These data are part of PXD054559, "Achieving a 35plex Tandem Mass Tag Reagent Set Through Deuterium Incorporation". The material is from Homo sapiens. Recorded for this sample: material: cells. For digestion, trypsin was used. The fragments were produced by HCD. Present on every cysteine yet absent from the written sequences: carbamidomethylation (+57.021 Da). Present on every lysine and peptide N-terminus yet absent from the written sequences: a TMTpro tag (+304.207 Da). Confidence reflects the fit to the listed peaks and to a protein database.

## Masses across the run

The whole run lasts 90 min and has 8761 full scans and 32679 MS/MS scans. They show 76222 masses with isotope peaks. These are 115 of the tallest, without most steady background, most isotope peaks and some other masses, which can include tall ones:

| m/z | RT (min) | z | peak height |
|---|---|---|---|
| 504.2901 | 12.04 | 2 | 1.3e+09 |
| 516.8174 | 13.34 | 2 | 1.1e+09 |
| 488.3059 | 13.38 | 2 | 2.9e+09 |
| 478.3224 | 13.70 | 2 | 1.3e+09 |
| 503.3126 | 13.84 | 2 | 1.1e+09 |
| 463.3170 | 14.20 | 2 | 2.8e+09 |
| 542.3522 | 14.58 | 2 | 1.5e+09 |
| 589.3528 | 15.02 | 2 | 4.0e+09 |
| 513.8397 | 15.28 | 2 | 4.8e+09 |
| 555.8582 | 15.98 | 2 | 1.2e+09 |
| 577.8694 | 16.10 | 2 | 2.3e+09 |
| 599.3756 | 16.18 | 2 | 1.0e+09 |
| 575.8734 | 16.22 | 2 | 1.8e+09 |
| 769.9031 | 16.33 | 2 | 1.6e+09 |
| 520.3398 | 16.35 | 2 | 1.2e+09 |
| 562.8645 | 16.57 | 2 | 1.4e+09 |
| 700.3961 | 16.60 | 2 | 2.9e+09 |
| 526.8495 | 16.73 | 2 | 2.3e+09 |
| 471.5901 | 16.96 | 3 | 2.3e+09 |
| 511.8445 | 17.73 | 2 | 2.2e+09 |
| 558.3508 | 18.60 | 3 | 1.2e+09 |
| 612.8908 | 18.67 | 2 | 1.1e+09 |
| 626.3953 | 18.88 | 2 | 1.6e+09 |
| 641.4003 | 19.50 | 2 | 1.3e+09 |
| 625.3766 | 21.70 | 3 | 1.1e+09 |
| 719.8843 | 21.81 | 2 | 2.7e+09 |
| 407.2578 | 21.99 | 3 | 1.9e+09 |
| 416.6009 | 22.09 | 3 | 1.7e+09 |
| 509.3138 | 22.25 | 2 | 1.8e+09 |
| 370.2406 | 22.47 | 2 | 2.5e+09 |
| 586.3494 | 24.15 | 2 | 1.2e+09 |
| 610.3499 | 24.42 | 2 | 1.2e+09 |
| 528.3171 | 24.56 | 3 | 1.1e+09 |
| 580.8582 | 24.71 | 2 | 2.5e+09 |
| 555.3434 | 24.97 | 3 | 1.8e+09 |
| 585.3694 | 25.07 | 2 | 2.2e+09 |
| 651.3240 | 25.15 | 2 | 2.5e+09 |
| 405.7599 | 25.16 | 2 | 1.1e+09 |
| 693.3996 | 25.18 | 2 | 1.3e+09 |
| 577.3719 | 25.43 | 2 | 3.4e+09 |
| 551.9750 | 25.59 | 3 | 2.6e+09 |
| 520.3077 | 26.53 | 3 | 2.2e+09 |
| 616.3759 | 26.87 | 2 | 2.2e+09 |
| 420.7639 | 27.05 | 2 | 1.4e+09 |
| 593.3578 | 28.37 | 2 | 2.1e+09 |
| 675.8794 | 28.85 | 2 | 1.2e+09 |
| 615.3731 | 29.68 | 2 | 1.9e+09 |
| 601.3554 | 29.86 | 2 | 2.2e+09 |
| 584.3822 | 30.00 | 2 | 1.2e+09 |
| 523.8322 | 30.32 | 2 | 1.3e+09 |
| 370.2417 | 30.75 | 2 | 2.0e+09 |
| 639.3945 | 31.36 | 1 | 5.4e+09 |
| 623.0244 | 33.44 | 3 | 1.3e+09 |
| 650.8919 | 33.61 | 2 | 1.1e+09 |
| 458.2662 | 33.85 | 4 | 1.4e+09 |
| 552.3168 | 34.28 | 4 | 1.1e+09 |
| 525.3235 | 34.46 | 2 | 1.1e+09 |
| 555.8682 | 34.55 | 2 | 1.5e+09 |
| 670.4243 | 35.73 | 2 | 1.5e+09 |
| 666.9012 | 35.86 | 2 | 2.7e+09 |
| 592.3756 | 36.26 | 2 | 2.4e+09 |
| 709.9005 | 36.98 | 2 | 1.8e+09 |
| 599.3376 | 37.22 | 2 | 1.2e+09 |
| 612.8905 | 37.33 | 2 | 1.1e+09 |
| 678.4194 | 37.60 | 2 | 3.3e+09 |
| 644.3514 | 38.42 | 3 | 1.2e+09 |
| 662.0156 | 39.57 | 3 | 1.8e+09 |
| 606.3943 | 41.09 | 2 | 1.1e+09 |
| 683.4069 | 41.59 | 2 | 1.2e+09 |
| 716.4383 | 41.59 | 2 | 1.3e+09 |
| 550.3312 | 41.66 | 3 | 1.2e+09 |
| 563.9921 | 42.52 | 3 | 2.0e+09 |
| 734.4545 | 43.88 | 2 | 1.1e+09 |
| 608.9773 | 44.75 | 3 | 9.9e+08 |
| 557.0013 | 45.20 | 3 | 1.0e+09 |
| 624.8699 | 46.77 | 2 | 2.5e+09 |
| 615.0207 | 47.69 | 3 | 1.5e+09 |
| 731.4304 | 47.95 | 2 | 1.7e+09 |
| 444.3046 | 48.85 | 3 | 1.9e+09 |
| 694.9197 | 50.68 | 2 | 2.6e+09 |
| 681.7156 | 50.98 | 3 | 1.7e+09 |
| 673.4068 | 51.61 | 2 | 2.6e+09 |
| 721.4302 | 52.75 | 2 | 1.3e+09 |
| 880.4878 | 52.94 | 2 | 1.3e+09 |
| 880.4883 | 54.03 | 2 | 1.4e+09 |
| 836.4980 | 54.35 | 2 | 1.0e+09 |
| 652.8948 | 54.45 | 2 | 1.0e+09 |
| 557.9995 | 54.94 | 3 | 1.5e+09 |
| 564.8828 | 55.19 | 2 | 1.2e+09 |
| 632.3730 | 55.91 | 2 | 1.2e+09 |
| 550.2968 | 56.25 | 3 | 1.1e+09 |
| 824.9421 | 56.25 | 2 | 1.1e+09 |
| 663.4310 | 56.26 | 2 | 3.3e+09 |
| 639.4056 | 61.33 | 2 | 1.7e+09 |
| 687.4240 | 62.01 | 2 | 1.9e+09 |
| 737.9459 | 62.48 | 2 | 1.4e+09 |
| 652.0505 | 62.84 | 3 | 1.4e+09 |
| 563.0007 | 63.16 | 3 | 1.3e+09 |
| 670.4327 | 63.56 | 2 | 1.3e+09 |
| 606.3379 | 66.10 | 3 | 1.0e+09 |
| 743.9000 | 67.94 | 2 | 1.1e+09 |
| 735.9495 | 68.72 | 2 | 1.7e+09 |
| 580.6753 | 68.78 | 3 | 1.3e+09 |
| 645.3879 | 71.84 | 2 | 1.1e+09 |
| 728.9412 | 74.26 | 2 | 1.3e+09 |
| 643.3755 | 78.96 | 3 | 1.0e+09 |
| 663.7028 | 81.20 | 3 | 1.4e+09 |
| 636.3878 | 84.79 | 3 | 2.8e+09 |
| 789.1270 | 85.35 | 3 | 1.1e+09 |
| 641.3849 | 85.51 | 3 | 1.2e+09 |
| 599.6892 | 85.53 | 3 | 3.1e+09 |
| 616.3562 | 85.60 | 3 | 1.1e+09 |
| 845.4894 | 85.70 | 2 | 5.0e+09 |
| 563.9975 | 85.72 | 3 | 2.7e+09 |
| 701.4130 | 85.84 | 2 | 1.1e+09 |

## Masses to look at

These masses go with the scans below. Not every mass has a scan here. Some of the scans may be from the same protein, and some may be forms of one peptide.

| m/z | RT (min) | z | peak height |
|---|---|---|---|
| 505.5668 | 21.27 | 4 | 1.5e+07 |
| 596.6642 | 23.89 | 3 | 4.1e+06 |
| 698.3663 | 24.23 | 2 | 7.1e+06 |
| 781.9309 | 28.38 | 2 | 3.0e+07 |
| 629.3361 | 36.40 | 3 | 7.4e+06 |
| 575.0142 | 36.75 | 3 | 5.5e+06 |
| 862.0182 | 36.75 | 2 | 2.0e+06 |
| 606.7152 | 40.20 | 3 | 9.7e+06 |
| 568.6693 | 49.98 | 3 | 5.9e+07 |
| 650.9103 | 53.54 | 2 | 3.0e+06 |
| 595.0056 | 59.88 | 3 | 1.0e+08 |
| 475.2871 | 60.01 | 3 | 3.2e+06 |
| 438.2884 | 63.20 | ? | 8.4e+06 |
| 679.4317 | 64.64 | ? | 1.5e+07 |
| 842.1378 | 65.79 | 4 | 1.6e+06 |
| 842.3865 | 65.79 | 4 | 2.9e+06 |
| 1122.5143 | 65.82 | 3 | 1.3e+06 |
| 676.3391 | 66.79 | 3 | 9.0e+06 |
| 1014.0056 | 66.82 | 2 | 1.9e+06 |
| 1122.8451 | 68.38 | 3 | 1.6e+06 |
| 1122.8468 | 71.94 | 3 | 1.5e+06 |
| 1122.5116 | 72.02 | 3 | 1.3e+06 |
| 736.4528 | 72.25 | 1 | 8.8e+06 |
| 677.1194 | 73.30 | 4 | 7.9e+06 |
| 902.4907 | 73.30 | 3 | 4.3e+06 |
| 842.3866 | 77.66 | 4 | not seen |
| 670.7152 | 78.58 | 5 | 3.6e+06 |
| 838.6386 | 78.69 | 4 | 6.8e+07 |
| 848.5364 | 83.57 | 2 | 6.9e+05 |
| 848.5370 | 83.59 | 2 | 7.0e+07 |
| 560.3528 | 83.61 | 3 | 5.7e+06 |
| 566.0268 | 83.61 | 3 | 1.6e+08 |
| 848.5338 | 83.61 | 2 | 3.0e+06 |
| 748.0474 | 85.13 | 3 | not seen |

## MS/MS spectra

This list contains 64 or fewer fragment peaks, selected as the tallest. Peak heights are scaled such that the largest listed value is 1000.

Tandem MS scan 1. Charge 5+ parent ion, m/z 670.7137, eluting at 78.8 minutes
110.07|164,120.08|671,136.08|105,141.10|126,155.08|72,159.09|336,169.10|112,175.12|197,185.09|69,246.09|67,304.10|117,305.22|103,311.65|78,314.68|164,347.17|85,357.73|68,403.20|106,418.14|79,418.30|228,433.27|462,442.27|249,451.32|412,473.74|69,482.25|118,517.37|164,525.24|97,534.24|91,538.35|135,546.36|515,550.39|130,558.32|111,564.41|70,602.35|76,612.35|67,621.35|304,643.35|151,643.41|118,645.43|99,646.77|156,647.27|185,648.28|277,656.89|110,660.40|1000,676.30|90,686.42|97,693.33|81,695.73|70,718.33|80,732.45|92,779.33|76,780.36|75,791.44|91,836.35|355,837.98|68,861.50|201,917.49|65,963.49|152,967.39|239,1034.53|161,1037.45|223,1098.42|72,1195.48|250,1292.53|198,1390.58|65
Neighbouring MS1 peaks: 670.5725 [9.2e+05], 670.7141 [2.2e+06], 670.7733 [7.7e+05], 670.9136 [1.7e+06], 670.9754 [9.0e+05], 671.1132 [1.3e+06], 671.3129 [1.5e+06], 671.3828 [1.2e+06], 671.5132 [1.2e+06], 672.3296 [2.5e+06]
Rank 1: GAINMGDAFSPAPAGNQGPPPMMGMNMNNR
Posterior probability: 0.99
Runners-up: none close
From: Paraspeckle component 1 (PSPC1, Q8WXF1)
What each peak is: 175.12: y1 +R | 403.20: y3 +NN | 534.24: y4 +M | 648.28: y5 +N | 779.33: y6 +M | 836.35: y7 +G | 967.39: y8 +M | 1098.42: y9 +M | 1195.48: y10 +P | 1292.53: y11 +P | 646.77: y11^2+ | 433.27: b2 +GA | 546.36: b3 +I | 660.40: b4 +N | 791.44: b5 +M | 963.49: b7 +GD | 1034.53: b8 +A | 141.10: int. PA-28 | 155.08: int. GP | 169.10: int. PA | 185.09: int. SP | 246.09: int. NM | 304.10: int. MGD | 418.14: int. NMGD | 525.24: int. PAGNQG | 120.08: F immonium | 305.22: whole tag | 647.27: y11^2+ iso1

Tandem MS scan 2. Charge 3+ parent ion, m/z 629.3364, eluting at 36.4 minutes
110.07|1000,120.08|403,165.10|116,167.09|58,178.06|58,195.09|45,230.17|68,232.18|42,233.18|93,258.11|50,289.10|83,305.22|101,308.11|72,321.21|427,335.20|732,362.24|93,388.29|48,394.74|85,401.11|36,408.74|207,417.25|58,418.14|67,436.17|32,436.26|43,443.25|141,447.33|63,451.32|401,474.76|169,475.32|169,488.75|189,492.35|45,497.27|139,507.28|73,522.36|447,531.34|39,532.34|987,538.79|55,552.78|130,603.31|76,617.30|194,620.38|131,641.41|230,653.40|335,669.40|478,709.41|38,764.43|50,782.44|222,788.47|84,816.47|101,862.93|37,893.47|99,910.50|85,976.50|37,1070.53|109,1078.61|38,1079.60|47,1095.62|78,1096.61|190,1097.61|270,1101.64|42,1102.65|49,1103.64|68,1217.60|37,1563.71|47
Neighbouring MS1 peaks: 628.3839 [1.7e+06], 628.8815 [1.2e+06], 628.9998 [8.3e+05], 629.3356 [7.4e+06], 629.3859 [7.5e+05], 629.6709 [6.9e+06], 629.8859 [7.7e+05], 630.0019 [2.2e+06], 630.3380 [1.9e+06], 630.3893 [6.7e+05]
Rank 1: GIGHFCQEMAK
Posterior probability: 0.99
Runners-up: none close
From: Serine dehydratase-like (SDSL, Q96GA7)
What each peak is: 451.32: y1 +K | 522.36: y2 +A | 653.40: y3 +M | 782.44: y4 +E | 910.50: y5 +Q | 1070.53: y6 +C | 1217.60: y7 +F | 362.24: b1 +G | 475.32: b2 +I | 532.34: b3 +G | 669.40: b4 +H | 335.20: b4^2+ | 816.47: b5 +F | 408.74: b5^2+ | 976.50: b6 +C | 488.75: b6^2+ | 552.78: b7^2+ +Q | 617.30: b8^2+ +E | 764.43: y4-18 | 893.47: y5-17 | 447.33: a2 | 641.41: a4 | 788.47: a5 | 167.09: int. GH-28 | 195.09: int. GH | 258.11: int. QE | 289.10: int. CQ | 308.11: int. FC | 418.14: int. CQE | 436.17: int. FCQ | 110.07: H immonium | 120.08: F immonium | 305.22: whole tag

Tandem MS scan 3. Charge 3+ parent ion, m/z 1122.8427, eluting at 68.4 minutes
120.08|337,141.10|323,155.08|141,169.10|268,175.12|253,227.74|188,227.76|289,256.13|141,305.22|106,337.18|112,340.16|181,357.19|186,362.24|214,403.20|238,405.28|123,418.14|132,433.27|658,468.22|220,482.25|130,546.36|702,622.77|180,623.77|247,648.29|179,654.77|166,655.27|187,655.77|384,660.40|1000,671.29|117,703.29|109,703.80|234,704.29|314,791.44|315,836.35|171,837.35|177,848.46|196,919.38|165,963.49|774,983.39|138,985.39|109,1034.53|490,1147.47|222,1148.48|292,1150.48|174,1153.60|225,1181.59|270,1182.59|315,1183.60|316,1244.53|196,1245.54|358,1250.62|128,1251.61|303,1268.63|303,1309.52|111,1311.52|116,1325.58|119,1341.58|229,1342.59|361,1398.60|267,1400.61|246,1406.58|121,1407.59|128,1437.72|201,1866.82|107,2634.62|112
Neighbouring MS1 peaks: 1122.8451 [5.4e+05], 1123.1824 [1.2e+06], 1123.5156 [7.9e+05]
Rank 1: GAINMGDAFSPAPAGN[+0.9840]QGPPPM[+15.9949]MGMNMNNR
Posterior probability: 0.20
Runners-up: GAINMGDAFSPAPAGNQ[+0.9840]GPPPM[+15.9949]MGMNMNNR 0.05; something unlisted 0.75
Same sequence; the site is what is uncertain.
From: Paraspeckle component 1 (PSPC1, Q8WXF1), if the peptide is right
What each peak is, taking the likeliest candidate: 175.12: y1 +R | 403.20: y3 +NN | 648.29: y5 +NM | 836.35: y7 +GM | 654.77: y11^2+ | 703.29: y12^2+ +P | 362.24: b1 +G | 433.27: b2 +A | 546.36: b3 +I | 660.40: b4 +N | 791.44: b5 +M | 848.46: b6 +G | 963.49: b7 +D | 1034.53: b8 +A | 1181.59: b9 +F | 1268.63: b10 +S | 1244.53: y11-64 | 622.77: y11-64^2+ | 1341.58: y12-64 | 1398.60: y13-64 | 1250.62: b10-18 | 405.28: a2 | 1153.60: a9 | 141.10: int. PA-28 | 155.08: int. GP | 169.10: int. PA | 256.13: int. SPA | 337.18: int. PAPA | 418.14: int. NMGD | 120.08: F immonium | 305.22: whole tag | 655.27: y11^2+ iso1 | 837.35: y7 iso1 | 1182.59: b9 iso1 | 1183.60: b9 iso2 | 1342.59: y12-64 iso1

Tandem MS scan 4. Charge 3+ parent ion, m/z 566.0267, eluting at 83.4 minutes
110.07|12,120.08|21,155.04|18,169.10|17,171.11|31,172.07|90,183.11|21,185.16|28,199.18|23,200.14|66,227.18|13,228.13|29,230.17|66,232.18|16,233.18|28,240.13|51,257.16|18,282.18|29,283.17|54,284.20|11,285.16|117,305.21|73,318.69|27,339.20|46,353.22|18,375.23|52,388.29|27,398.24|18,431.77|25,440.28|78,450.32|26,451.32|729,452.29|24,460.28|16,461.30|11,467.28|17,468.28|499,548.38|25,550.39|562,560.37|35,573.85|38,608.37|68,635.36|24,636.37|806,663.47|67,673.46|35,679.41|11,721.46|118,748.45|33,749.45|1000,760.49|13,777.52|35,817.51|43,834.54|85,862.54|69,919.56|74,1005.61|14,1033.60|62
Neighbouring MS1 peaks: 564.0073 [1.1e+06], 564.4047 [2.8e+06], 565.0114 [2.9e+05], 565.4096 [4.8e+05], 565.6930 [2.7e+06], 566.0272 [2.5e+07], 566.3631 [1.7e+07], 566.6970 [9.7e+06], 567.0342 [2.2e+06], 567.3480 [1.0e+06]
Rank 1: YPALIGNLVK
Posterior probability: 0.99
Runners-up: none close
From: Large ribosomal subunit protein bL20m (MRPL20, Q9BYC9)
What each peak is: 451.32: y1 +K | 550.39: y2 +V | 663.47: y3 +L | 777.52: y4 +N | 834.54: y5 +G | 468.28: b1 +Y | 636.37: b3 +PA | 749.45: b4 +L | 862.54: b5 +I | 919.56: b6 +G | 1033.60: b7 +N | 760.49: y4-17 | 817.51: y5-17 | 440.28: a1 | 608.37: a3 | 721.46: a4 | 1005.61: a7 | 169.10: int. PA | 171.11: int. IG | 172.07: int. GN | 199.18: int. LI-28 | 200.14: int. NL-28 | 227.18: int. LI | 228.13: int. NL | 282.18: int. PAL | 284.20: int. LIG | 285.16: int. IGN | 398.24: int. LIGN | 452.29: int. PALIG | 305.21: whole tag

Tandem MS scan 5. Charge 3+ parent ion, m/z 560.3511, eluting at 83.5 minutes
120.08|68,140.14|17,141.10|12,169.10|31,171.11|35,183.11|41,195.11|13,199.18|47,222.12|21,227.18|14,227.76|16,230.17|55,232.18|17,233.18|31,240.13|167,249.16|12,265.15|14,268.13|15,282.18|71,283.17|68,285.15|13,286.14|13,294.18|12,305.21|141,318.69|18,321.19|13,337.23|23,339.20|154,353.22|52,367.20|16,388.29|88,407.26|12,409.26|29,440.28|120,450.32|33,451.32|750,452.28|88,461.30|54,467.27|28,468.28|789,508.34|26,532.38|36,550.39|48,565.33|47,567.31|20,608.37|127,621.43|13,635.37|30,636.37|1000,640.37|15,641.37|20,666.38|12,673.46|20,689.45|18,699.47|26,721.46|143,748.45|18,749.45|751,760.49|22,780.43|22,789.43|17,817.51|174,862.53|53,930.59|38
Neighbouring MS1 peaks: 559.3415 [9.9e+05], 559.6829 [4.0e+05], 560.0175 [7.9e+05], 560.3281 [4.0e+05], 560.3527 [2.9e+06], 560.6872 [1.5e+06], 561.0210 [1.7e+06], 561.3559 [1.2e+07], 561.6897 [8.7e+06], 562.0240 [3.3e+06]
Relative to scan 4, this peptide measures about 17.03 Da lighter. Recurring here: that scan's b1, b3, b4, b5, y1 and y2. Shifted by that mass: that scan's y4 to 760.49, y5 to 817.51.
Rank 1: YPALIGN[-17.0265]LVK
Posterior probability: 0.70
Runners-up: something unlisted 0.30
From: Large ribosomal subunit protein bL20m (MRPL20, Q9BYC9), if the peptide is right
What each peak is: 451.32: y1 +K | 550.39: y2 +V | 760.49: y4 +N[-17.0265]L | 817.51: y5 +G | 409.26: y5^2+ | 930.59: y6 +I | 468.28: b1 +Y | 565.33: b2 +P | 636.37: b3 +A | 749.45: b4 +L | 862.53: b5 +I | 532.38: y2-18 | 440.28: a1 | 608.37: a3 | 721.46: a4 | 141.10: int. PA-28 | 169.10: int. PA | 171.11: int. IG | 199.18: int. LI-28 | 227.18: int. LI | 268.13: int. IGN[-17.0265] | 282.18: int. PAL | 367.20: int. GN[-17.0265]LV | 452.28: int. PALIG | 305.21: whole tag

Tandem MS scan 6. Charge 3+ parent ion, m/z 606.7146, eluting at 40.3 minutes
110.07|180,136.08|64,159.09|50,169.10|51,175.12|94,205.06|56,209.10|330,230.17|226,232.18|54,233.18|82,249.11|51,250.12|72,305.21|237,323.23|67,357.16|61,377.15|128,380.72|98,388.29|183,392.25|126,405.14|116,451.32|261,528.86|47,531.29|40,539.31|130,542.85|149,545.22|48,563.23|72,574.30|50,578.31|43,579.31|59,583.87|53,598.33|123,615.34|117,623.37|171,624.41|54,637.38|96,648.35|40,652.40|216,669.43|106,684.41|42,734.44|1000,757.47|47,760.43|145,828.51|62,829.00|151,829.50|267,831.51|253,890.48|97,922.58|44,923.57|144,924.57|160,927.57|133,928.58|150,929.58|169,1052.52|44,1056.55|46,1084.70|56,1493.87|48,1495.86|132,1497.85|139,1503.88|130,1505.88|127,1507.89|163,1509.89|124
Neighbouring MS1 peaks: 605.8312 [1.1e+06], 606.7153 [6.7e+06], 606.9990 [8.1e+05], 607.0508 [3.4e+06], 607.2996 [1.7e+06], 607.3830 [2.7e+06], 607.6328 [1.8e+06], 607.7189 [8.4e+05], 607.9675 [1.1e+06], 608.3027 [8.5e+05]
Rank 1: SFLKPGEK
Posterior probability: 0.99
Runners-up: none close
From: Paraspeckle component 1 (PSPC1, Q8WXF1)
What each peak is: 451.32: y1 +K | 637.38: y3 +GE | 734.44: y4 +P | 583.87: y5^2+ +K | 392.25: b1 +S | 539.31: b2 +F | 652.40: b3 +L | 1084.70: b4 +K | 542.85: b4^2+ | 684.41: b7^2+ +PGE | 624.41: a3 | 305.21: whole tag

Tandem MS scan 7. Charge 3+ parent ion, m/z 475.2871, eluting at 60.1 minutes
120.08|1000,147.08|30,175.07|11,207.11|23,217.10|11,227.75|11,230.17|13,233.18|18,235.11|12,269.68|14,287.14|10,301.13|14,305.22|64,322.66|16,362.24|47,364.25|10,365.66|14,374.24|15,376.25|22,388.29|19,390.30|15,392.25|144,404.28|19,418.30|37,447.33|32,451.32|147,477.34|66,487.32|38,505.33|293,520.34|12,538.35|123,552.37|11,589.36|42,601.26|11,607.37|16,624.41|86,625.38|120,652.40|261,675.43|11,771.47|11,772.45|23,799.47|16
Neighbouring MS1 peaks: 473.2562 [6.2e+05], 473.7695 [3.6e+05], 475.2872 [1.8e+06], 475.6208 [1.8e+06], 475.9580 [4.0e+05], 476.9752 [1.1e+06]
Rank 1: SLFFSSK
Posterior probability: 0.98
Runners-up: none close
From: Rho GTPase-activating protein 29 (ARHGAP29, Q52LW3)
What each peak is: 451.32: y1 +K | 538.35: y2 +S | 269.68: y2^2+ | 625.38: y3 +S | 772.45: y4 +F | 392.25: b1 +S | 505.33: b2 +L | 652.40: b3 +F | 799.47: b4 +F | 520.34: y2-18 | 607.37: y3-18 | 487.32: b2-18 | 364.25: a1 | 477.34: a2 | 624.41: a3 | 771.47: a4 | 147.08: int. SS-28 | 175.07: int. SS | 207.11: int. FS-28 | 217.10: int. FS-18 | 235.11: int. FS | 120.08: F immonium | 305.22: whole tag

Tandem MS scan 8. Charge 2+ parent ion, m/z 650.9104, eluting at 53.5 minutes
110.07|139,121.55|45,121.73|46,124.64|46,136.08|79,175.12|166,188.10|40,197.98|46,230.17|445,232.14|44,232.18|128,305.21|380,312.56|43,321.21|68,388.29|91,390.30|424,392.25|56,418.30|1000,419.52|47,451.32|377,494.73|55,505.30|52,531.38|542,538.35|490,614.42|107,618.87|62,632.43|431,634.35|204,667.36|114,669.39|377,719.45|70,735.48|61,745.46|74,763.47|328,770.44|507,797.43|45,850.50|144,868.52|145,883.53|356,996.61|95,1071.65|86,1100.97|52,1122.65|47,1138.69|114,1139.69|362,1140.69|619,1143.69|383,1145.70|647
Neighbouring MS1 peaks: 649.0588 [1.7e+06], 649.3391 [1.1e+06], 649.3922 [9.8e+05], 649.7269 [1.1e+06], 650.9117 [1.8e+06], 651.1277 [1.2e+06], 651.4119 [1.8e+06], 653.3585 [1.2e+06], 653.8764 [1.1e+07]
Rank 1: LITMILHR
Posterior probability: 0.60
Runners-up: something unlisted 0.40
From: Isoform 6 of GLIPR1-like protein 2 (GLIPR1L2, Q4G1C9-6), if the peptide is right
What each peak is: 175.12: y1 +R | 538.35: y4 +ILH | 669.39: y5 +M | 770.44: y6 +T | 883.53: y7 +I | 418.30: b1 +L | 531.38: b2 +I | 632.43: b3 +T | 763.47: b4 +M | 614.42: b3-18 | 745.46: b4-18 | 390.30: a1 | 735.48: a4 | 110.07: H immonium | 305.21: whole tag

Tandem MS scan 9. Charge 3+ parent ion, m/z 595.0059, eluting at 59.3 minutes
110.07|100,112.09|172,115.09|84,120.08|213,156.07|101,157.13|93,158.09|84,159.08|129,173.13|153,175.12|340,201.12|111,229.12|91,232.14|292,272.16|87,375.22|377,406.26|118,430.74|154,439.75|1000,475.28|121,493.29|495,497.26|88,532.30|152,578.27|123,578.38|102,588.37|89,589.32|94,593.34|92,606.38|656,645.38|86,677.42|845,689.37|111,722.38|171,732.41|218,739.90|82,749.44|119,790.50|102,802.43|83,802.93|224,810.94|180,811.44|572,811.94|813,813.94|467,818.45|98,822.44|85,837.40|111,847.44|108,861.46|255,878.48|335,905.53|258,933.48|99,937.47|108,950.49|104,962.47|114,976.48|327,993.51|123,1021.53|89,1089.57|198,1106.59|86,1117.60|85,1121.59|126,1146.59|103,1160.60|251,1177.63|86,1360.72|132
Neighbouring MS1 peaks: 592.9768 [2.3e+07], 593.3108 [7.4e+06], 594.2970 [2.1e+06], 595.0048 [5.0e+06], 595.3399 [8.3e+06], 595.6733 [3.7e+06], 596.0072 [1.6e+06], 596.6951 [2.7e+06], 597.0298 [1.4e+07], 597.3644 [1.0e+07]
Rank 1: TSLALDESLFR[+14.0157]GR
Posterior probability: 0.85
Runners-up: something unlisted 0.15
From: Isoform 3 of Bcl-2-like protein 2 (BCL2L2, Q92843-2) (or a close relative)
What each peak is: 175.12: y1 +R | 232.14: y2 +G | 749.44: y6 | 375.22: y6^2+ | 878.48: y7 +E | 439.75: y7^2+ | 993.51: y8 +D | 497.26: y8^2+ | 1106.59: y9 +L | 1177.63: y10 +A | 589.32: y10^2+ | 689.37: y12^2+ +SL | 406.26: b1 +T | 493.29: b2 +S | 606.38: b3 +L | 677.42: b4 +A | 790.50: b5 +L | 905.53: b6 +D | 1121.59: b8 +ES | 158.09: y1-17 | 532.30: y4-17 | 645.38: y5-17 | 732.41: y6-17 | 861.46: y7-17 | 430.74: y7-18^2+ | 976.48: y8-17 | 1089.57: y9-17 | 1160.60: y10-17 | 1360.72: y12-17 | 475.28: b2-18 | 588.37: b3-18 | 578.38: a3 | 173.13: int. SL-28 | 201.12: int. SL | 229.12: int. LD | 272.16: int. SLA | 112.09: R-17 immonium | 120.08: F immonium

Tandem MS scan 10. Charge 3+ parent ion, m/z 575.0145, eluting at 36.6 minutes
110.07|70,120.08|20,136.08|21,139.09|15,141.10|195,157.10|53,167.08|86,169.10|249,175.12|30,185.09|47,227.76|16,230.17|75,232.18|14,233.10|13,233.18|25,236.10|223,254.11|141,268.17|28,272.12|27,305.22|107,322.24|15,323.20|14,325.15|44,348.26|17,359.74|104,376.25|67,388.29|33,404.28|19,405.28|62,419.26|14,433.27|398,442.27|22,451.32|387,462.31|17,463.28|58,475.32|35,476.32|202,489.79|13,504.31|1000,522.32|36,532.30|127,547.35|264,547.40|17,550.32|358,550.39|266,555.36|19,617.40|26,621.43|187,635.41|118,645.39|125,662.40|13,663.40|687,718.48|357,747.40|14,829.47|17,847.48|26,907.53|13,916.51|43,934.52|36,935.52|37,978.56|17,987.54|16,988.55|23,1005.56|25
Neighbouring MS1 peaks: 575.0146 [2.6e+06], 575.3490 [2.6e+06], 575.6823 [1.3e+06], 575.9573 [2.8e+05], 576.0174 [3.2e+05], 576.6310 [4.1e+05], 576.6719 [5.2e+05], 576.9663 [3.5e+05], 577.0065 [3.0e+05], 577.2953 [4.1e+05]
Rank 1: ASSLPSSAPAVK
Posterior probability: 0.99
Runners-up: none close
From: Zinc finger protein 318 (ZNF318, Q5VUA4)
What each peak is: 451.32: y1 +K | 550.39: y2 +V | 621.43: y3 +A | 718.48: y4 +P | 359.74: y4^2+ | 376.25: b1 +A | 463.28: b2 +S | 550.32: b3 +S | 663.40: b4 +L | 847.48: b6 +PS | 934.52: b7 +S | 1005.56: b8 +A | 532.30: b3-18 | 645.39: b4-18 | 829.47: b6-18 | 916.51: b7-18 | 987.54: b8-18 | 348.26: a1 | 522.32: a3 | 635.41: a4 | 141.10: int. AP-28 | 157.10: int. PS-28 | 167.08: int. PS-18 | 169.10: int. AP | 185.09: int. PS | 254.11: int. PSS-18 | 268.17: int. PAV | 272.12: int. PSS | 305.22: whole tag | 935.52: b7 iso1

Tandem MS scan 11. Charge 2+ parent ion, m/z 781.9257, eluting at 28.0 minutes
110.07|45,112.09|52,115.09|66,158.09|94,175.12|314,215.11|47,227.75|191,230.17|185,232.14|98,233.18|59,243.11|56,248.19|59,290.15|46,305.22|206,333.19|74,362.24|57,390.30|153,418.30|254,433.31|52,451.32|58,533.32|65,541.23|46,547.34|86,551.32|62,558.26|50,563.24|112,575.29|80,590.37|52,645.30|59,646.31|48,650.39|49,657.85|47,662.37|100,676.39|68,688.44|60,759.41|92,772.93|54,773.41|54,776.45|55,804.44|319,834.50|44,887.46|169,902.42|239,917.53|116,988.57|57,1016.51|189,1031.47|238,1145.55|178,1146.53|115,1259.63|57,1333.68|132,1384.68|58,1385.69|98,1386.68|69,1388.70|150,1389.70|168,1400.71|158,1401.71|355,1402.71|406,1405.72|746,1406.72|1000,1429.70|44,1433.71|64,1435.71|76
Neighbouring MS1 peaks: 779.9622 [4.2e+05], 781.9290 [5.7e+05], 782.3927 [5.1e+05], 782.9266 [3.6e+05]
Rank 1: LEEQIANQTGR
Posterior probability: 0.99
Runners-up: none close
From: Rhotekin-2 (RTKN2, Q8IZC4)
What each peak is: 175.12: y1 +R | 232.14: y2 +G | 333.19: y3 +T | 575.29: y5 +NQ | 759.41: y7 +IA | 887.46: y8 +Q | 1016.51: y9 +E | 1145.55: y10 +E | 418.30: b1 +L | 547.34: b2 +E | 676.39: b3 +E | 804.44: b4 +Q | 917.53: b5 +I | 988.57: b6 +A | 158.09: y1-17 | 215.11: y2-17 | 558.26: y5-17 | 390.30: a1 | 776.45: a4 | 772.93: precursor-18^2+ | 773.41: precursor-17^2+ | 112.09: R-17 immonium | 305.22: whole tag

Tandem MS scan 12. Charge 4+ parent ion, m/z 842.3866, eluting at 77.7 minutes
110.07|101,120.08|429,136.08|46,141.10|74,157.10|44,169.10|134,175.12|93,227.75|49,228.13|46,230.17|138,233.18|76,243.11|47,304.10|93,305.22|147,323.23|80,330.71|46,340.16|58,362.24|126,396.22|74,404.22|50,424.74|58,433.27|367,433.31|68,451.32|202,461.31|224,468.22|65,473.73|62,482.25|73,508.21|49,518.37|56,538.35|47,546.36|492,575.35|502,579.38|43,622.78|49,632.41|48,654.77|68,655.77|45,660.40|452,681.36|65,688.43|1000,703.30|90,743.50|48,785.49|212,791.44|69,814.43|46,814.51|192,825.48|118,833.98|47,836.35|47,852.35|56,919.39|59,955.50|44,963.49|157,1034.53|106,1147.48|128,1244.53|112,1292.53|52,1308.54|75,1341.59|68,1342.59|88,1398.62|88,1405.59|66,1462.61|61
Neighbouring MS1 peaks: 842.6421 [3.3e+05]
Rank 1: GAINMGDAFSPAPAGNQGPPPMMGMNM[+15.9949]NNR as its M+1 isotope
Posterior probability: 0.35
Runners-up: GAINMGDAFSPAPAGNQGPPPMMGM[+15.9949]NMNNR as its M+1 isotope 0.25; GAINMGDAFSPAPAGNQGPPPM[+15.9949]MGMNMNNR as its M+1 isotope 0.15; GAINMGDAFSPAPAGNQGPPPMM[+15.9949]GMNMNNR as its M+1 isotope 0.15; something unlisted 0.10
Same sequence; the site is what is uncertain.
From: Paraspeckle component 1 (PSPC1, Q8WXF1)
What each peak is, taking the likeliest candidate: 175.12: y1 +R | 852.35: y7 | 1308.54: y11 | 654.77: y11^2+ | 1405.59: y12 +P | 703.30: y12^2+ | 1462.61: y13 +G | 362.24: b1 +G | 433.27: b2 +A | 546.36: b3 +I | 660.40: b4 +N | 791.44: b5 +M | 963.49: b7 +GD | 1034.53: b8 +A | 919.39: y8-64 | 1147.48: y10-64 | 1244.53: y11-64 | 622.78: y11-64^2+ | 1341.59: y12-64 | 1398.62: y13-64 | 518.37: a3 | 632.41: a4 | 243.11: int. AGN | 304.10: int. MGD | 340.16: int. PAGN | 468.22: int. PAGNQ | 120.08: F immonium | 305.22: whole tag | 1342.59: y12-64 iso1

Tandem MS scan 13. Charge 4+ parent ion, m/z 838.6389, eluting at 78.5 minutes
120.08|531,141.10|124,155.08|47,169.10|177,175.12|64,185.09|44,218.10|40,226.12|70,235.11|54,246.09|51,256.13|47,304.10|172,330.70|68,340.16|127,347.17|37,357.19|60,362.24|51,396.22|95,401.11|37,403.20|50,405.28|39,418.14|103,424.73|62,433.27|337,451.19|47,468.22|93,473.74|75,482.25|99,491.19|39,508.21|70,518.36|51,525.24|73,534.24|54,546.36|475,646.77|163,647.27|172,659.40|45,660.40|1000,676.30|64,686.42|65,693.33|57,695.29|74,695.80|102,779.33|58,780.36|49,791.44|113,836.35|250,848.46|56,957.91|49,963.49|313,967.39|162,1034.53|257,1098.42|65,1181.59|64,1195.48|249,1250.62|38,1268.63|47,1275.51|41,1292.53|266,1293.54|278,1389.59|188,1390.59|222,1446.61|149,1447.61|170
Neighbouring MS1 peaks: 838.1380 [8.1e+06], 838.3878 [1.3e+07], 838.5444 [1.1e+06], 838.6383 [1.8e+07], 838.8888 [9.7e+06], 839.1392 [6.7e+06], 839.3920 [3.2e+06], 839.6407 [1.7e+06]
Rank 1: GAINMGDAFSPAPAGNQGPPPMMGMNMNNR as its M+2 isotope
Posterior probability: 0.65
Runners-up: GAINMGDAFSPAPAGN[+0.9840]QGPPPMMGMNMNNR as its M+1 isotope 0.25; GAINMGDAFSPAPAGNQ[+0.9840]GPPPMMGMNMNNR as its M+1 isotope 0.05
A deamidated peptide is hard to tell from a heavier isotope of the unmodified one.
From: Paraspeckle component 1 (PSPC1, Q8WXF1)
What each peak is, taking the likeliest candidate: 175.12: y1 +R | 403.20: y3 +NN | 534.24: y4 +M | 779.33: y6 +MN | 836.35: y7 +G | 967.39: y8 +M | 1098.42: y9 +M | 1195.48: y10 +P | 1292.53: y11 +P | 646.77: y11^2+ | 1389.59: y12 +P | 695.29: y12^2+ | 1446.61: y13 +G | 362.24: b1 +G | 433.27: b2 +A | 546.36: b3 +I | 660.40: b4 +N | 791.44: b5 +M | 848.46: b6 +G | 963.49: b7 +D | 1034.53: b8 +A | 1181.59: b9 +F | 1268.63: b10 +S | 1275.51: y11-17 | 1250.62: b10-18 | 405.28: a2 | 518.36: a3 | 141.10: int. PA-28 | 155.08: int. GP | 169.10: int. PA | 185.09: int. SP | 218.10: int. NM-28 | 226.12: int. PAG | 235.11: int. FS | 246.09: int. NM | 256.13: int. SPA | 304.10: int. MGD | 340.16: int. PAGN | 418.14: int. NMGD | 468.22: int. PAGNQ | 525.24: int. PAGNQG | 120.08: F immonium | 647.27: y11^2+ iso1 | 695.80: y12^2+ iso1 | 1293.54: y11 iso1 | 1390.59: y12 iso1 | 1447.61: y13 iso1

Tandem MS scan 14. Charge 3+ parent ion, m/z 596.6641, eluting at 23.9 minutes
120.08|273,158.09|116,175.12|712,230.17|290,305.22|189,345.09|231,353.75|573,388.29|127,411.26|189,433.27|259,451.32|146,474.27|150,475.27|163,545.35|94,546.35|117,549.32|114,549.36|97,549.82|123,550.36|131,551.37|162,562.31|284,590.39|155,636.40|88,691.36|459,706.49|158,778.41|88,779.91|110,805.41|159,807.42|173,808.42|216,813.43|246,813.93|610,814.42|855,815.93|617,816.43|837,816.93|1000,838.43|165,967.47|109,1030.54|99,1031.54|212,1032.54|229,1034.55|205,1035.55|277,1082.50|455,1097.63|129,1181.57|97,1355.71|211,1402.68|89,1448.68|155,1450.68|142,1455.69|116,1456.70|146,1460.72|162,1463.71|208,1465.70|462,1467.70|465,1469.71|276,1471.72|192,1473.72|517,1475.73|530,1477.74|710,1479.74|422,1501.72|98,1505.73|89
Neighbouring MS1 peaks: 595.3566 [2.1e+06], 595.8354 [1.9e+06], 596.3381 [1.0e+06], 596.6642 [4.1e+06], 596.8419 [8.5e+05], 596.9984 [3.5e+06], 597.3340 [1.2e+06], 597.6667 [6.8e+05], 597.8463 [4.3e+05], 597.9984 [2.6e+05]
Rank 1: QEEFEDVKR
Posterior probability: 0.99
Runners-up: none close
From: Mitogen-activated protein kinase kinase kinase 21 (MAP3K21, Q5TCX8)
What each peak is: 175.12: y1 +R | 706.49: y3 +VK | 353.75: y3^2+ | 411.26: y4^2+ +D | 1097.63: y6 +FE | 549.32: y6^2+ | 1355.71: y8 +EE | 433.27: b1 +Q | 562.31: b2 +E | 691.36: b3 +E | 838.43: b4 +F | 967.47: b5 +E | 1082.50: b6 +D | 1181.57: b7 +V | 158.09: y1-17 | 590.39: y2-17 | 120.08: F immonium | 305.22: whole tag | 549.82: y6^2+ iso1

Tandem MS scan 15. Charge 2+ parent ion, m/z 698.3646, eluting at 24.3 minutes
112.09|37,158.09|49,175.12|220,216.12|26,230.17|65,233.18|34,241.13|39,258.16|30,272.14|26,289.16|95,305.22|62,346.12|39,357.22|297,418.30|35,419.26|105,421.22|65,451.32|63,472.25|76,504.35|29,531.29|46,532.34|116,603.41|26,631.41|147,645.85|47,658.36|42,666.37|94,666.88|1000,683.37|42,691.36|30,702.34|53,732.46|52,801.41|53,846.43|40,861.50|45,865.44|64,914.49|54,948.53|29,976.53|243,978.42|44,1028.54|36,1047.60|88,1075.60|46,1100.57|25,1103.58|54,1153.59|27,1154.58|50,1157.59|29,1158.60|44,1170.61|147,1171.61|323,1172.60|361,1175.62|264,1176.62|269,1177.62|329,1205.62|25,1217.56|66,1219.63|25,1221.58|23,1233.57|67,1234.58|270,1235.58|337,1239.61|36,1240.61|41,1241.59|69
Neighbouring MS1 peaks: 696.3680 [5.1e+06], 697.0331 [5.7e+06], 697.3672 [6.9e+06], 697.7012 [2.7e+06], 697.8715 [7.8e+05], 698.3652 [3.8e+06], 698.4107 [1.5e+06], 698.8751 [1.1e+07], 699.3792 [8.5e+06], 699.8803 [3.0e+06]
Rank 1: ICASEIENR
Posterior probability: 0.90
Runners-up: none close
From: Rho GTPase-activating protein 29 (ARHGAP29, Q52LW3)
What each peak is: 175.12: y1 +R | 289.16: y2 +N | 531.29: y4 +IE | 418.30: b1 +I | 865.44: b5 | 158.09: y1-17 | 272.14: y2-17 | 112.09: R-17 immonium | 305.22: whole tag

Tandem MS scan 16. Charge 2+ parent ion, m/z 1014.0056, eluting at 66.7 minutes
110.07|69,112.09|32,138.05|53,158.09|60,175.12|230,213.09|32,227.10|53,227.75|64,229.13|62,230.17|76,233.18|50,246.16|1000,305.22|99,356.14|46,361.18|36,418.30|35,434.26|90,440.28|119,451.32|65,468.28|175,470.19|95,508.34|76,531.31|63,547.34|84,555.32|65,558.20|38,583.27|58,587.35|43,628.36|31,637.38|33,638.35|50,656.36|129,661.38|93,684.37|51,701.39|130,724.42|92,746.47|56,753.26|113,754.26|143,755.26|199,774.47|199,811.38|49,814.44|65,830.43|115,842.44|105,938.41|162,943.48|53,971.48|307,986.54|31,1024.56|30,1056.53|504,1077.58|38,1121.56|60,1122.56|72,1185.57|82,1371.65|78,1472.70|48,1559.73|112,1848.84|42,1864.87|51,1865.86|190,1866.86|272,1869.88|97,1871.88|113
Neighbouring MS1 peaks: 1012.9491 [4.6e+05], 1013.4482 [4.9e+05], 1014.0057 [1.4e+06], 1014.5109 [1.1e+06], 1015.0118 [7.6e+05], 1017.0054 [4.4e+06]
Rank 1: YSTWEPEENILDAR
Posterior probability: 0.99
Runners-up: none close
From: Chromobox protein homolog 8 (CBX8, Q9HC52)
What each peak is: 175.12: y1 +R | 246.16: y2 +A | 361.18: y3 +D | 587.35: y5 +IL | 701.39: y6 +N | 830.43: y7 +E | 1056.53: y9 +PE | 1185.57: y10 +E | 1371.65: y11 +W | 1472.70: y12 +T | 1559.73: y13 +S | 468.28: b1 +Y | 656.36: b3 +ST | 842.44: b4 +W | 971.48: b5 +E | 158.09: y1-17 | 229.13: y2-17 | 684.37: y6-17 | 638.35: b3-18 | 440.28: a1 | 628.36: a3 | 814.44: a4 | 943.48: a5 | 227.10: int. EP | 356.14: int. EPE | 470.19: int. PEEN | 583.27: int. PEENI | 112.09: R-17 immonium | 305.22: whole tag

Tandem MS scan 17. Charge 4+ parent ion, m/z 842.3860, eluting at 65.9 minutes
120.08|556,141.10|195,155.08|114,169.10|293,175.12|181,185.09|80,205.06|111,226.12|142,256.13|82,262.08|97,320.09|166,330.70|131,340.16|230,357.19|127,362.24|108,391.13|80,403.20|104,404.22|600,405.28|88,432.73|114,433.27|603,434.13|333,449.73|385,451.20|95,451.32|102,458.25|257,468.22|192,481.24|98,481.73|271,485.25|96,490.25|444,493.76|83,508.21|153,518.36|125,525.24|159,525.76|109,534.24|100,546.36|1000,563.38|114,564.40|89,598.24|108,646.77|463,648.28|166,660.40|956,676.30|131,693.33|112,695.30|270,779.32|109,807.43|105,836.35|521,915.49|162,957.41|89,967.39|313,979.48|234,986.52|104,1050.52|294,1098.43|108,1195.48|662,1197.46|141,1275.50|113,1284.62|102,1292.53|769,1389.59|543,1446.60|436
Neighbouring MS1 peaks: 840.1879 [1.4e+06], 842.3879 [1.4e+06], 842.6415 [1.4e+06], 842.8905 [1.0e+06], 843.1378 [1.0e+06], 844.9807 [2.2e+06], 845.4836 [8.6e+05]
Rank 1: GAINM[+15.9949]GDAFSPAPAGNQGPPPMMGMNMNNR as its M+1 isotope
Posterior probability: 0.85
Runners-up: GAINM[+15.9949]GDAFSPAPAGN[+0.9840]QGPPPMMGMNMNNR 0.10
A deamidated peptide is hard to tell from a heavier isotope of the unmodified one.
From: Paraspeckle component 1 (PSPC1, Q8WXF1)
What each peak is, taking the likeliest candidate: 175.12: y1 +R | 403.20: y3 +NN | 534.24: y4 +M | 648.28: y5 +N | 779.32: y6 +M | 836.35: y7 +G | 967.39: y8 +M | 1098.43: y9 +M | 1195.48: y10 +P | 598.24: y10^2+ | 1292.53: y11 +P | 646.77: y11^2+ | 1389.59: y12 +P | 695.30: y12^2+ | 1446.60: y13 +G | 957.41: y18^2+ | 362.24: b1 +G | 433.27: b2 +A | 546.36: b3 +I | 660.40: b4 +N | 807.43: b5 +M[+15.9949] | 979.48: b7 +GD | 1050.52: b8 +A | 1284.62: b10 +FS | 1275.50: y11-17 | 915.49: b7-64 | 986.52: b8-64 | 405.28: a2 | 518.36: a3 | 141.10: int. PA-28 | 155.08: int. GP | 169.10: int. PA | 185.09: int. SP | 205.06: int. M[+15.9949]G | 226.12: int. PAG | 256.13: int. SPA | 262.08: int. NM[+15.9949] | 320.09: int. M[+15.9949]GD | 340.16: int. PAGN | 391.13: int. M[+15.9949]GDA | 434.13: int. NM[+15.9949]GD | 468.22: int. PAGNQ | 525.24: int. PAGNQG | 120.08: F immonium

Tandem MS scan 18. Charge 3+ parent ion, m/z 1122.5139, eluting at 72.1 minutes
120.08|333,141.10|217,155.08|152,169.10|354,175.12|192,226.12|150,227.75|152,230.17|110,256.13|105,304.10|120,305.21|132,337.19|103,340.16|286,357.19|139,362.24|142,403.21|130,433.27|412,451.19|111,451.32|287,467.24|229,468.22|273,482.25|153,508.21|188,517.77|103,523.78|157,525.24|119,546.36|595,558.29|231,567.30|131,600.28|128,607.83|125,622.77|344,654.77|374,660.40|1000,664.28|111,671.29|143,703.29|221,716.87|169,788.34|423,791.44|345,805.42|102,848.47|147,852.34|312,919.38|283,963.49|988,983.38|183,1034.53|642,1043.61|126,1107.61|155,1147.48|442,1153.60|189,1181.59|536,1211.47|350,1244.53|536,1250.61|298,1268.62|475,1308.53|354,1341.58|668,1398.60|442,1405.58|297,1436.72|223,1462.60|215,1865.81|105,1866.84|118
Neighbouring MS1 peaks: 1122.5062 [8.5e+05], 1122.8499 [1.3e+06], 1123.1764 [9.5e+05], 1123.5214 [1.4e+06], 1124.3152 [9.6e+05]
Compared with scan 1, the neutral mass is about 15.99 Da heavier. Shared peaks include scan 1's b2, b3, b4, b5, b7, b8, y1 and y3. Moved by the same mass: that scan's y5 to 664.28, y7 to 852.34, y8 to 983.38, y10 to 1211.47, y11 to 1308.53.
Rank 1: GAINMGDAFSPAPAGNQGPPPMMGMNM[+15.9949]NNR
Posterior probability: 0.90
Runners-up: GAINMGDAFSPAPAGNQGPPPMMGM[+15.9949]NMNNR 0.10
Same sequence; the site is what is uncertain.
From: Paraspeckle component 1 (PSPC1, Q8WXF1)
What each peak is, taking the likeliest candidate: 175.12: y1 +R | 403.21: y3 +NN | 664.28: y5 +NM[+15.9949] | 852.34: y7 +GM | 983.38: y8 +M | 1211.47: y10 +PM | 1308.53: y11 +P | 654.77: y11^2+ | 1405.58: y12 +P | 703.29: y12^2+ | 1462.60: y13 +G | 362.24: b1 +G | 433.27: b2 +A | 546.36: b3 +I | 660.40: b4 +N | 791.44: b5 +M | 848.47: b6 +G | 963.49: b7 +D | 1034.53: b8 +A | 1181.59: b9 +F | 1268.62: b10 +S | 1436.72: b12 +PA | 600.28: y5-64 | 788.34: y7-64 | 919.38: y8-64 | 1147.48: y10-64 | 1244.53: y11-64 | 622.77: y11-64^2+ | 1341.58: y12-64 | 671.29: y12-64^2+ | 1398.60: y13-64 | 1865.81: y18-64 | 1250.61: b10-18 | 1153.60: a9 | 141.10: int. PA-28 | 155.08: int. GP | 169.10: int. PA | 226.12: int. PAG | 256.13: int. SPA | 304.10: int. MGD | 337.19: int. PAPA | 340.16: int. PAGN | 468.22: int. PAGNQ | 525.24: int. PAGNQG | 120.08: F immonium | 305.21: whole tag

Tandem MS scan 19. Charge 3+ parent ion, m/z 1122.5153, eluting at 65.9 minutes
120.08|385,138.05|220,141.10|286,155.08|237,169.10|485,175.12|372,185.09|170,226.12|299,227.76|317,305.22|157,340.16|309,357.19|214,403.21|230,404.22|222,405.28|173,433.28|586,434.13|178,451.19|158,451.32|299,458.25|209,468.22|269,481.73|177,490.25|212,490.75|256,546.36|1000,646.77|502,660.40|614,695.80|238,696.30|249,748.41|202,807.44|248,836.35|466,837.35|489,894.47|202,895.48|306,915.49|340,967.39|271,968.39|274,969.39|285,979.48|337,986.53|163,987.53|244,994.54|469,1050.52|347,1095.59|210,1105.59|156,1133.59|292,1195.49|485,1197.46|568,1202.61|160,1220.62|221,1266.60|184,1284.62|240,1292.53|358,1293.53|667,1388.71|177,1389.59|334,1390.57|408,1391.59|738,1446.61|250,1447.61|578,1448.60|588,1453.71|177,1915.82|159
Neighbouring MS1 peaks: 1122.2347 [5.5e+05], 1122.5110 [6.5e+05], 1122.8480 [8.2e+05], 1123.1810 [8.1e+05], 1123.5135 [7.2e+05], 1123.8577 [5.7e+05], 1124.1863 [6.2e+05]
Same precursor as scan 18, but 6 min earlier. A modification may sit on another residue here, which would move the fragments between the two sites. Shared peaks include that scan's b2, b3, b4, y1 and y3.
Rank 1: GAINM[+15.9949]GDAFSPAPAGNQGPPPMMGMNMNNR
Posterior probability: 0.99
Runners-up: none close
From: Paraspeckle component 1 (PSPC1, Q8WXF1)
What each peak is: 175.12: y1 +R | 403.21: y3 +NN | 836.35: y7 | 967.39: y8 +M | 1195.49: y10 +PM | 1292.53: y11 +P | 646.77: y11^2+ | 1389.59: y12 +P | 1446.61: y13 +G | 433.28: b2 +GA | 546.36: b3 +I | 660.40: b4 +N | 807.44: b5 +M[+15.9949] | 979.48: b7 +GD | 1050.52: b8 +A | 1284.62: b10 +FS | 915.49: b7-64 | 986.53: b8-64 | 1133.59: b9-64 | 1220.62: b10-64 | 1266.60: b10-18 | 1388.71: b12-64 | 405.28: a2 | 226.12: int. PAG | 340.16: int. PAGN | 434.13: int. NM[+15.9949]GD | 468.22: int. PAGNQ | 120.08: F immonium | 305.22: whole tag | 837.35: y7 iso1 | 968.39: y8 iso1 | 969.39: y8 iso2

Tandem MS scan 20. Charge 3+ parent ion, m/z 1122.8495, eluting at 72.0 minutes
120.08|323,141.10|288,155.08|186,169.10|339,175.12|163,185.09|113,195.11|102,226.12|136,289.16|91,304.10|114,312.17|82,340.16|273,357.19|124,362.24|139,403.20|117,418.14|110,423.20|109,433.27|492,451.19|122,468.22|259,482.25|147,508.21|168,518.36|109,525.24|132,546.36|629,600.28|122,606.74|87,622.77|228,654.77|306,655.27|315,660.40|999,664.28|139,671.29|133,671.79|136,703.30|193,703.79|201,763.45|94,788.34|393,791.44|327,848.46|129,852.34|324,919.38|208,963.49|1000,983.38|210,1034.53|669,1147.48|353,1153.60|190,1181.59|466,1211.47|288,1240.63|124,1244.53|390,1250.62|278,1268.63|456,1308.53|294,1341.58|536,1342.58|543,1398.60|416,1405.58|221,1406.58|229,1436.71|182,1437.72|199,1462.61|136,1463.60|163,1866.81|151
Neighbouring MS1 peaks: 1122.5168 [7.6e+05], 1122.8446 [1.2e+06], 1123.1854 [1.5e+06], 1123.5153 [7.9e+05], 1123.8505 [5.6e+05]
Rank 1: GAINMGDAFSPAPAGNQGPPPMMGMNM[+15.9949]NNR as its M+1 isotope
Posterior probability: 0.90
Runners-up: GAINMGDAFSPAPAGNQGPPPMMGM[+15.9949]NMNNR as its M+1 isotope 0.05
Same sequence; the site is what is uncertain.
From: Paraspeckle component 1 (PSPC1, Q8WXF1)
What each peak is, taking the likeliest candidate: 175.12: y1 +R | 289.16: y2 +N | 403.20: y3 +N | 664.28: y5 +NM[+15.9949] | 852.34: y7 +GM | 983.38: y8 +M | 1211.47: y10 +PM | 1308.53: y11 +P | 654.77: y11^2+ | 1405.58: y12 +P | 703.30: y12^2+ | 1462.61: y13 +G | 362.24: b1 +G | 433.27: b2 +A | 546.36: b3 +I | 660.40: b4 +N | 791.44: b5 +M | 848.46: b6 +G | 963.49: b7 +D | 1034.53: b8 +A | 1181.59: b9 +F | 1268.63: b10 +S | 1436.71: b12 +PA | 600.28: y5-64 | 788.34: y7-64 | 919.38: y8-64 | 1147.48: y10-64 | 1244.53: y11-64 | 622.77: y11-64^2+ | 1341.58: y12-64 | 671.29: y12-64^2+ | 1398.60: y13-64 | 1250.62: b10-18 | 518.36: a3 | 763.45: a5 | 1153.60: a9 | 1240.63: a10 | 141.10: int. PA-28 | 155.08: int. GP | 169.10: int. PA | 185.09: int. SP | 195.11: int. PP | 226.12: int. PAG | 304.10: int. MGD | 340.16: int. PAGN | 418.14: int. NMGD | 423.20: int. PPPM | 468.22: int. PAGNQ | 525.24: int. PAGNQG | 120.08: F immonium | 655.27: y11^2+ iso1 | 671.79: y12-64^2+ iso1 | 703.79: y12^2+ iso1 | 1342.58: y12-64 iso1 | 1406.58: y12 iso1 | 1437.72: b12 iso1

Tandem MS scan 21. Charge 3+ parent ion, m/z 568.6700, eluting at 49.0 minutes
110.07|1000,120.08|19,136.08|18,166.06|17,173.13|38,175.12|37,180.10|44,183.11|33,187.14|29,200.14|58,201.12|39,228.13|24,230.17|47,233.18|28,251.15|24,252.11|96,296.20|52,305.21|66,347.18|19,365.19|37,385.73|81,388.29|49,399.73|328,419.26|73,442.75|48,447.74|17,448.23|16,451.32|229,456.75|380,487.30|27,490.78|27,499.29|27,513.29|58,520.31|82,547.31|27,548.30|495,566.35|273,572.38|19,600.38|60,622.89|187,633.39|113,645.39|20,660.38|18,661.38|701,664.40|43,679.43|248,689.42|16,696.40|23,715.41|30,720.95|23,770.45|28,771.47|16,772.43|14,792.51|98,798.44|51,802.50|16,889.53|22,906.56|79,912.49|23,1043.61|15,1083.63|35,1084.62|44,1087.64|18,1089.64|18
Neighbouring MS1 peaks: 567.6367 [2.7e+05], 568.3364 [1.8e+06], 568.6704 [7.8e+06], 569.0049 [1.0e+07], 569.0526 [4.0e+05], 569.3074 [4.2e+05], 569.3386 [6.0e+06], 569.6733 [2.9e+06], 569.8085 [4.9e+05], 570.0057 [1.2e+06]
Rank 1: NELHNLLDK
Posterior probability: 0.99
Runners-up: none close
From: ADP-ribosylation factor-like protein 8B (ARL8B, Q9NVJ2) (or a close relative)
What each peak is: 451.32: y1 +K | 566.35: y2 +D | 679.43: y3 +L | 792.51: y4 +L | 906.56: y5 +N | 1043.61: y6 +H | 419.26: b1 +N | 548.30: b2 +E | 661.38: b3 +L | 798.44: b4 +H | 399.73: b4^2+ | 912.49: b5 +N | 456.75: b5^2+ | 513.29: b6^2+ +L | 889.53: y5-17 | 447.74: b5-18^2+ | 448.23: b5-17^2+ | 520.31: a2 | 633.39: a3 | 770.45: a4 | 200.14: int. NL-28 | 228.13: int. NL | 251.15: int. LH | 252.11: int. HN | 365.19: int. LHN | 110.07: H immonium | 305.21: whole tag

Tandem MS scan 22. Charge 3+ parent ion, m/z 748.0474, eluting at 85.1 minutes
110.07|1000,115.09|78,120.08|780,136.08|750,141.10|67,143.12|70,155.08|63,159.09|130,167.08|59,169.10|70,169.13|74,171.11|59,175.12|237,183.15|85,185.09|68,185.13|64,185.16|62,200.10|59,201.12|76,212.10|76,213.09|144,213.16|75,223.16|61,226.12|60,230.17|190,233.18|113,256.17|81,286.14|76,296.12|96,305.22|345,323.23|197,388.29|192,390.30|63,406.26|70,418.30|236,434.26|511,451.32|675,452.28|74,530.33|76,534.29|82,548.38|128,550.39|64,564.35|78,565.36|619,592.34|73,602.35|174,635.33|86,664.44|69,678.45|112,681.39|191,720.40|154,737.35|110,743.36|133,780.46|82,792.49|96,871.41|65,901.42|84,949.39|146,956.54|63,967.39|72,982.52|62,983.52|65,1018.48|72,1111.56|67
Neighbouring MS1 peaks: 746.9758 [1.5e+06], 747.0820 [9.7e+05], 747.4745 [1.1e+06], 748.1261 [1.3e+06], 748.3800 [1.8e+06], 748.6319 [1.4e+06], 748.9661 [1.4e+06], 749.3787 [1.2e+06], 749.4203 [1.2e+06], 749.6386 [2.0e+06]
Rank 1: FTQVSDELFQGGPNWGR
Posterior probability: 0.99
Runners-up: none close
From: Isoform 3 of Bcl-2-like protein 2 (BCL2L2, Q92843-2) (or a close relative)
What each peak is: 175.12: y1 +R | 743.36: y7 | 871.41: y8 +Q | 1018.48: y9 +F | 452.28: b1 +F | 681.39: b3 +TQ | 780.46: b4 +V | 982.52: b6 +SD | 1111.56: b7 +E | 120.08: F immonium | 159.09: W immonium | 305.22: whole tag | 983.52: b6 iso1

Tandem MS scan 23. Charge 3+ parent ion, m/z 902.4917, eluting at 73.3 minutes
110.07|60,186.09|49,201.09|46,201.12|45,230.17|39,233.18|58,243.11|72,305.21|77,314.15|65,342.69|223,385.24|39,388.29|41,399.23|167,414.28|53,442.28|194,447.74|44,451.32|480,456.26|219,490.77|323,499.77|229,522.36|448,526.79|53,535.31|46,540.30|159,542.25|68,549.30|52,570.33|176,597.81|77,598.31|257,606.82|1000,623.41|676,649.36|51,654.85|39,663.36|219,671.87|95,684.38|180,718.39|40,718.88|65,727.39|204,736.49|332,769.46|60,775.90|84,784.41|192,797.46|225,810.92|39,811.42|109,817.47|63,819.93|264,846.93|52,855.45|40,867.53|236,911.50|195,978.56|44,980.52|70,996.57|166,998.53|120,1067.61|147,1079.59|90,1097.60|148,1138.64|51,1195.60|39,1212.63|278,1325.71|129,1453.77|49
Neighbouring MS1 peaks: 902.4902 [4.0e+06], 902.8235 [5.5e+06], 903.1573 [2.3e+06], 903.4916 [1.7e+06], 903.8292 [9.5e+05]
Rank 1: HQNLNSVDLQNAAEMLTAK
Posterior probability: 0.99
Runners-up: none close
From: Rho GTPase-activating protein 29 (ARHGAP29, Q52LW3)
What each peak is: 451.32: y1 +K | 522.36: y2 +A | 623.41: y3 +T | 736.49: y4 +L | 867.53: y5 +M | 996.57: y6 +E | 1067.61: y7 +A | 1138.64: y8 +A | 442.28: b1 +H | 570.33: b2 +Q | 684.38: b3 +N | 342.69: b3^2+ | 797.46: b4 +L | 399.23: b4^2+ | 911.50: b5 +N | 456.26: b5^2+ | 998.53: b6 +S | 499.77: b6^2+ | 1097.60: b7 +V | 549.30: b7^2+ | 1212.63: b8 +D | 606.82: b8^2+ | 1325.71: b9 +L | 663.36: b9^2+ | 1453.77: b10 +Q | 727.39: b10^2+ | 784.41: b11^2+ +N | 819.93: b12^2+ +A | 855.45: b13^2+ +A | 978.56: y6-18 | 447.74: b5-17^2+ | 980.52: b6-18 | 490.77: b6-18^2+ | 1079.59: b7-18 | 540.30: b7-18^2+ | 1195.60: b8-17 | 597.81: b8-18^2+ | 598.31: b8-17^2+ | 654.85: b9-17^2+ | 718.39: b10-18^2+ | 718.88: b10-17^2+ | 775.90: b11-17^2+ | 810.92: b12-18^2+ | 811.42: b12-17^2+ | 846.93: b13-17^2+ | 414.28: a1 | 769.46: a4 | 186.09: int. NA | 201.09: int. AE | 243.11: int. QN | 314.15: int. QNA | 110.07: H immonium | 305.21: whole tag

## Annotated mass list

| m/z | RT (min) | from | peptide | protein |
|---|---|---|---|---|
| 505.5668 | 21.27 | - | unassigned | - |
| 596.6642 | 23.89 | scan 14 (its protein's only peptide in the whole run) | QEEFEDVKR | MAP3K21 (rests on one peptide) |
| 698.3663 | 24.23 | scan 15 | ICASEIENR | ARHGAP29 |
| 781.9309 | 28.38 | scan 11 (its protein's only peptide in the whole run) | LEEQIANQTGR | RTKN2 (rests on one peptide) |
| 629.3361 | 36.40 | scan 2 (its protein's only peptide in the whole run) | GIGHFCQEMAK | SDSL (rests on one peptide) |
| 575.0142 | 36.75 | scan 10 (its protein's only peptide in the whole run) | ASSLPSSAPAVK | ZNF318 (rests on one peptide) |
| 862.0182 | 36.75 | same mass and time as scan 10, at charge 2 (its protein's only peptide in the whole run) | ASSLPSSAPAVK | ZNF318 (rests on one peptide) |
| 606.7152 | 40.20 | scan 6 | SFLKPGEK | PSPC1 |
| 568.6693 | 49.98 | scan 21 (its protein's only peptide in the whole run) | NELHNLLDK | ARL8B (or a close relative) (rests on one peptide) |
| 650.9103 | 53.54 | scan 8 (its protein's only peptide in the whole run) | LITMILHR (uncertain) | GLIPR1L2, if the peptide is right (rests on one peptide) |
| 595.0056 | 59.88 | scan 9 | TSLALDESLFR[+14.0157]GR | BCL2L2 (or a close relative) |
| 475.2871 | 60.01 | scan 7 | SLFFSSK | ARHGAP29 |
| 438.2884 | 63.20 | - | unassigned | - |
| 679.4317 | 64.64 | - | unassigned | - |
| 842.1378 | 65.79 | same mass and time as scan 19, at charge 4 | GAINM[+15.9949]GDAFSPAPAGNQGPPPMMGMNMNNR | PSPC1 |
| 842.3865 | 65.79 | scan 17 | GAINM[+15.9949]GDAFSPAPAGNQGPPPMMGMNMNNR as its M+1 isotope | PSPC1 |
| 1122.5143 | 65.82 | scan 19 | GAINM[+15.9949]GDAFSPAPAGNQGPPPMMGMNMNNR | PSPC1 |
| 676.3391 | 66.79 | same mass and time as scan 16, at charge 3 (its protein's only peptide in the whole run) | YSTWEPEENILDAR | CBX8 (rests on one peptide) |
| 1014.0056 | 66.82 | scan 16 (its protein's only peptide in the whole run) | YSTWEPEENILDAR | CBX8 (rests on one peptide) |
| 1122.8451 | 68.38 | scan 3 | GAINMGDAFSPAPAGN[+0.9840]QGPPPM[+15.9949]MGMNMNNR (only a guess) | PSPC1, if the peptide is right |
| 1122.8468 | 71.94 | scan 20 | GAINMGDAFSPAPAGNQGPPPMMGMNM[+15.9949]NNR as its M+1 isotope (site uncertain) | PSPC1 |
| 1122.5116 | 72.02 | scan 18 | GAINMGDAFSPAPAGNQGPPPMMGMNM[+15.9949]NNR (site uncertain) | PSPC1 |
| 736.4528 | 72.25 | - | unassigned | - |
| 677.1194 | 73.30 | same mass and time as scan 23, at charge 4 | HQNLNSVDLQNAAEMLTAK | ARHGAP29 |
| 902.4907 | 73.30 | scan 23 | HQNLNSVDLQNAAEMLTAK | ARHGAP29 |
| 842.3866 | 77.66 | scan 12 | GAINMGDAFSPAPAGNQGPPPMMGMNM[+15.9949]NNR as its M+1 isotope (site uncertain) | PSPC1 |
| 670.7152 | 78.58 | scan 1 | GAINMGDAFSPAPAGNQGPPPMMGMNMNNR | PSPC1 |
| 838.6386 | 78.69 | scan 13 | GAINMGDAFSPAPAGNQGPPPMMGMNMNNR as its M+2 isotope (uncertain) | PSPC1 |
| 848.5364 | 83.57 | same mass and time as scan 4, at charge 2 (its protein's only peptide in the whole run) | YPALIGNLVK | MRPL20 (rests on one peptide) |
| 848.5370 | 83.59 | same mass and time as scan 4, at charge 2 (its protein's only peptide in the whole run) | YPALIGNLVK | MRPL20 (rests on one peptide) |
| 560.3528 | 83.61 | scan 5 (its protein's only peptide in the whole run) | YPALIGN[-17.0265]LVK (uncertain) | MRPL20, if the peptide is right (rests on one peptide) |
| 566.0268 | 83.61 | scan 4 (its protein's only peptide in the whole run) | YPALIGNLVK | MRPL20 (rests on one peptide) |
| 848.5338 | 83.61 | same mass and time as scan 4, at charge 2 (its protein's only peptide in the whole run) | YPALIGNLVK | MRPL20 (rests on one peptide) |
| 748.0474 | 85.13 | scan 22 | FTQVSDELFQGGPNWGR | BCL2L2 (or a close relative) |

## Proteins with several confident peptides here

- Scans 1, 6, 12, 13, 17, 18, 19 and 20: 2 peptides of Paraspeckle component 1 (PSPC1, Q8WXF1). These scans cover residues 69-76 and 400-429 of its 523 residues. Scan 3 may belong here too.
- Scans 7, 15 and 23: 3 peptides of Rho GTPase-activating protein 29 (ARHGAP29, Q52LW3). These scans cover residues 93-111, 690-698 and 925-931 of its 1261 residues.
- Scans 9 and 22: 2 peptides of Isoform 3 of Bcl-2-like protein 2 (BCL2L2, Q92843-2). These scans cover residues 79-95 and 255-267 of its 333 residues. Each could also come from a close relative.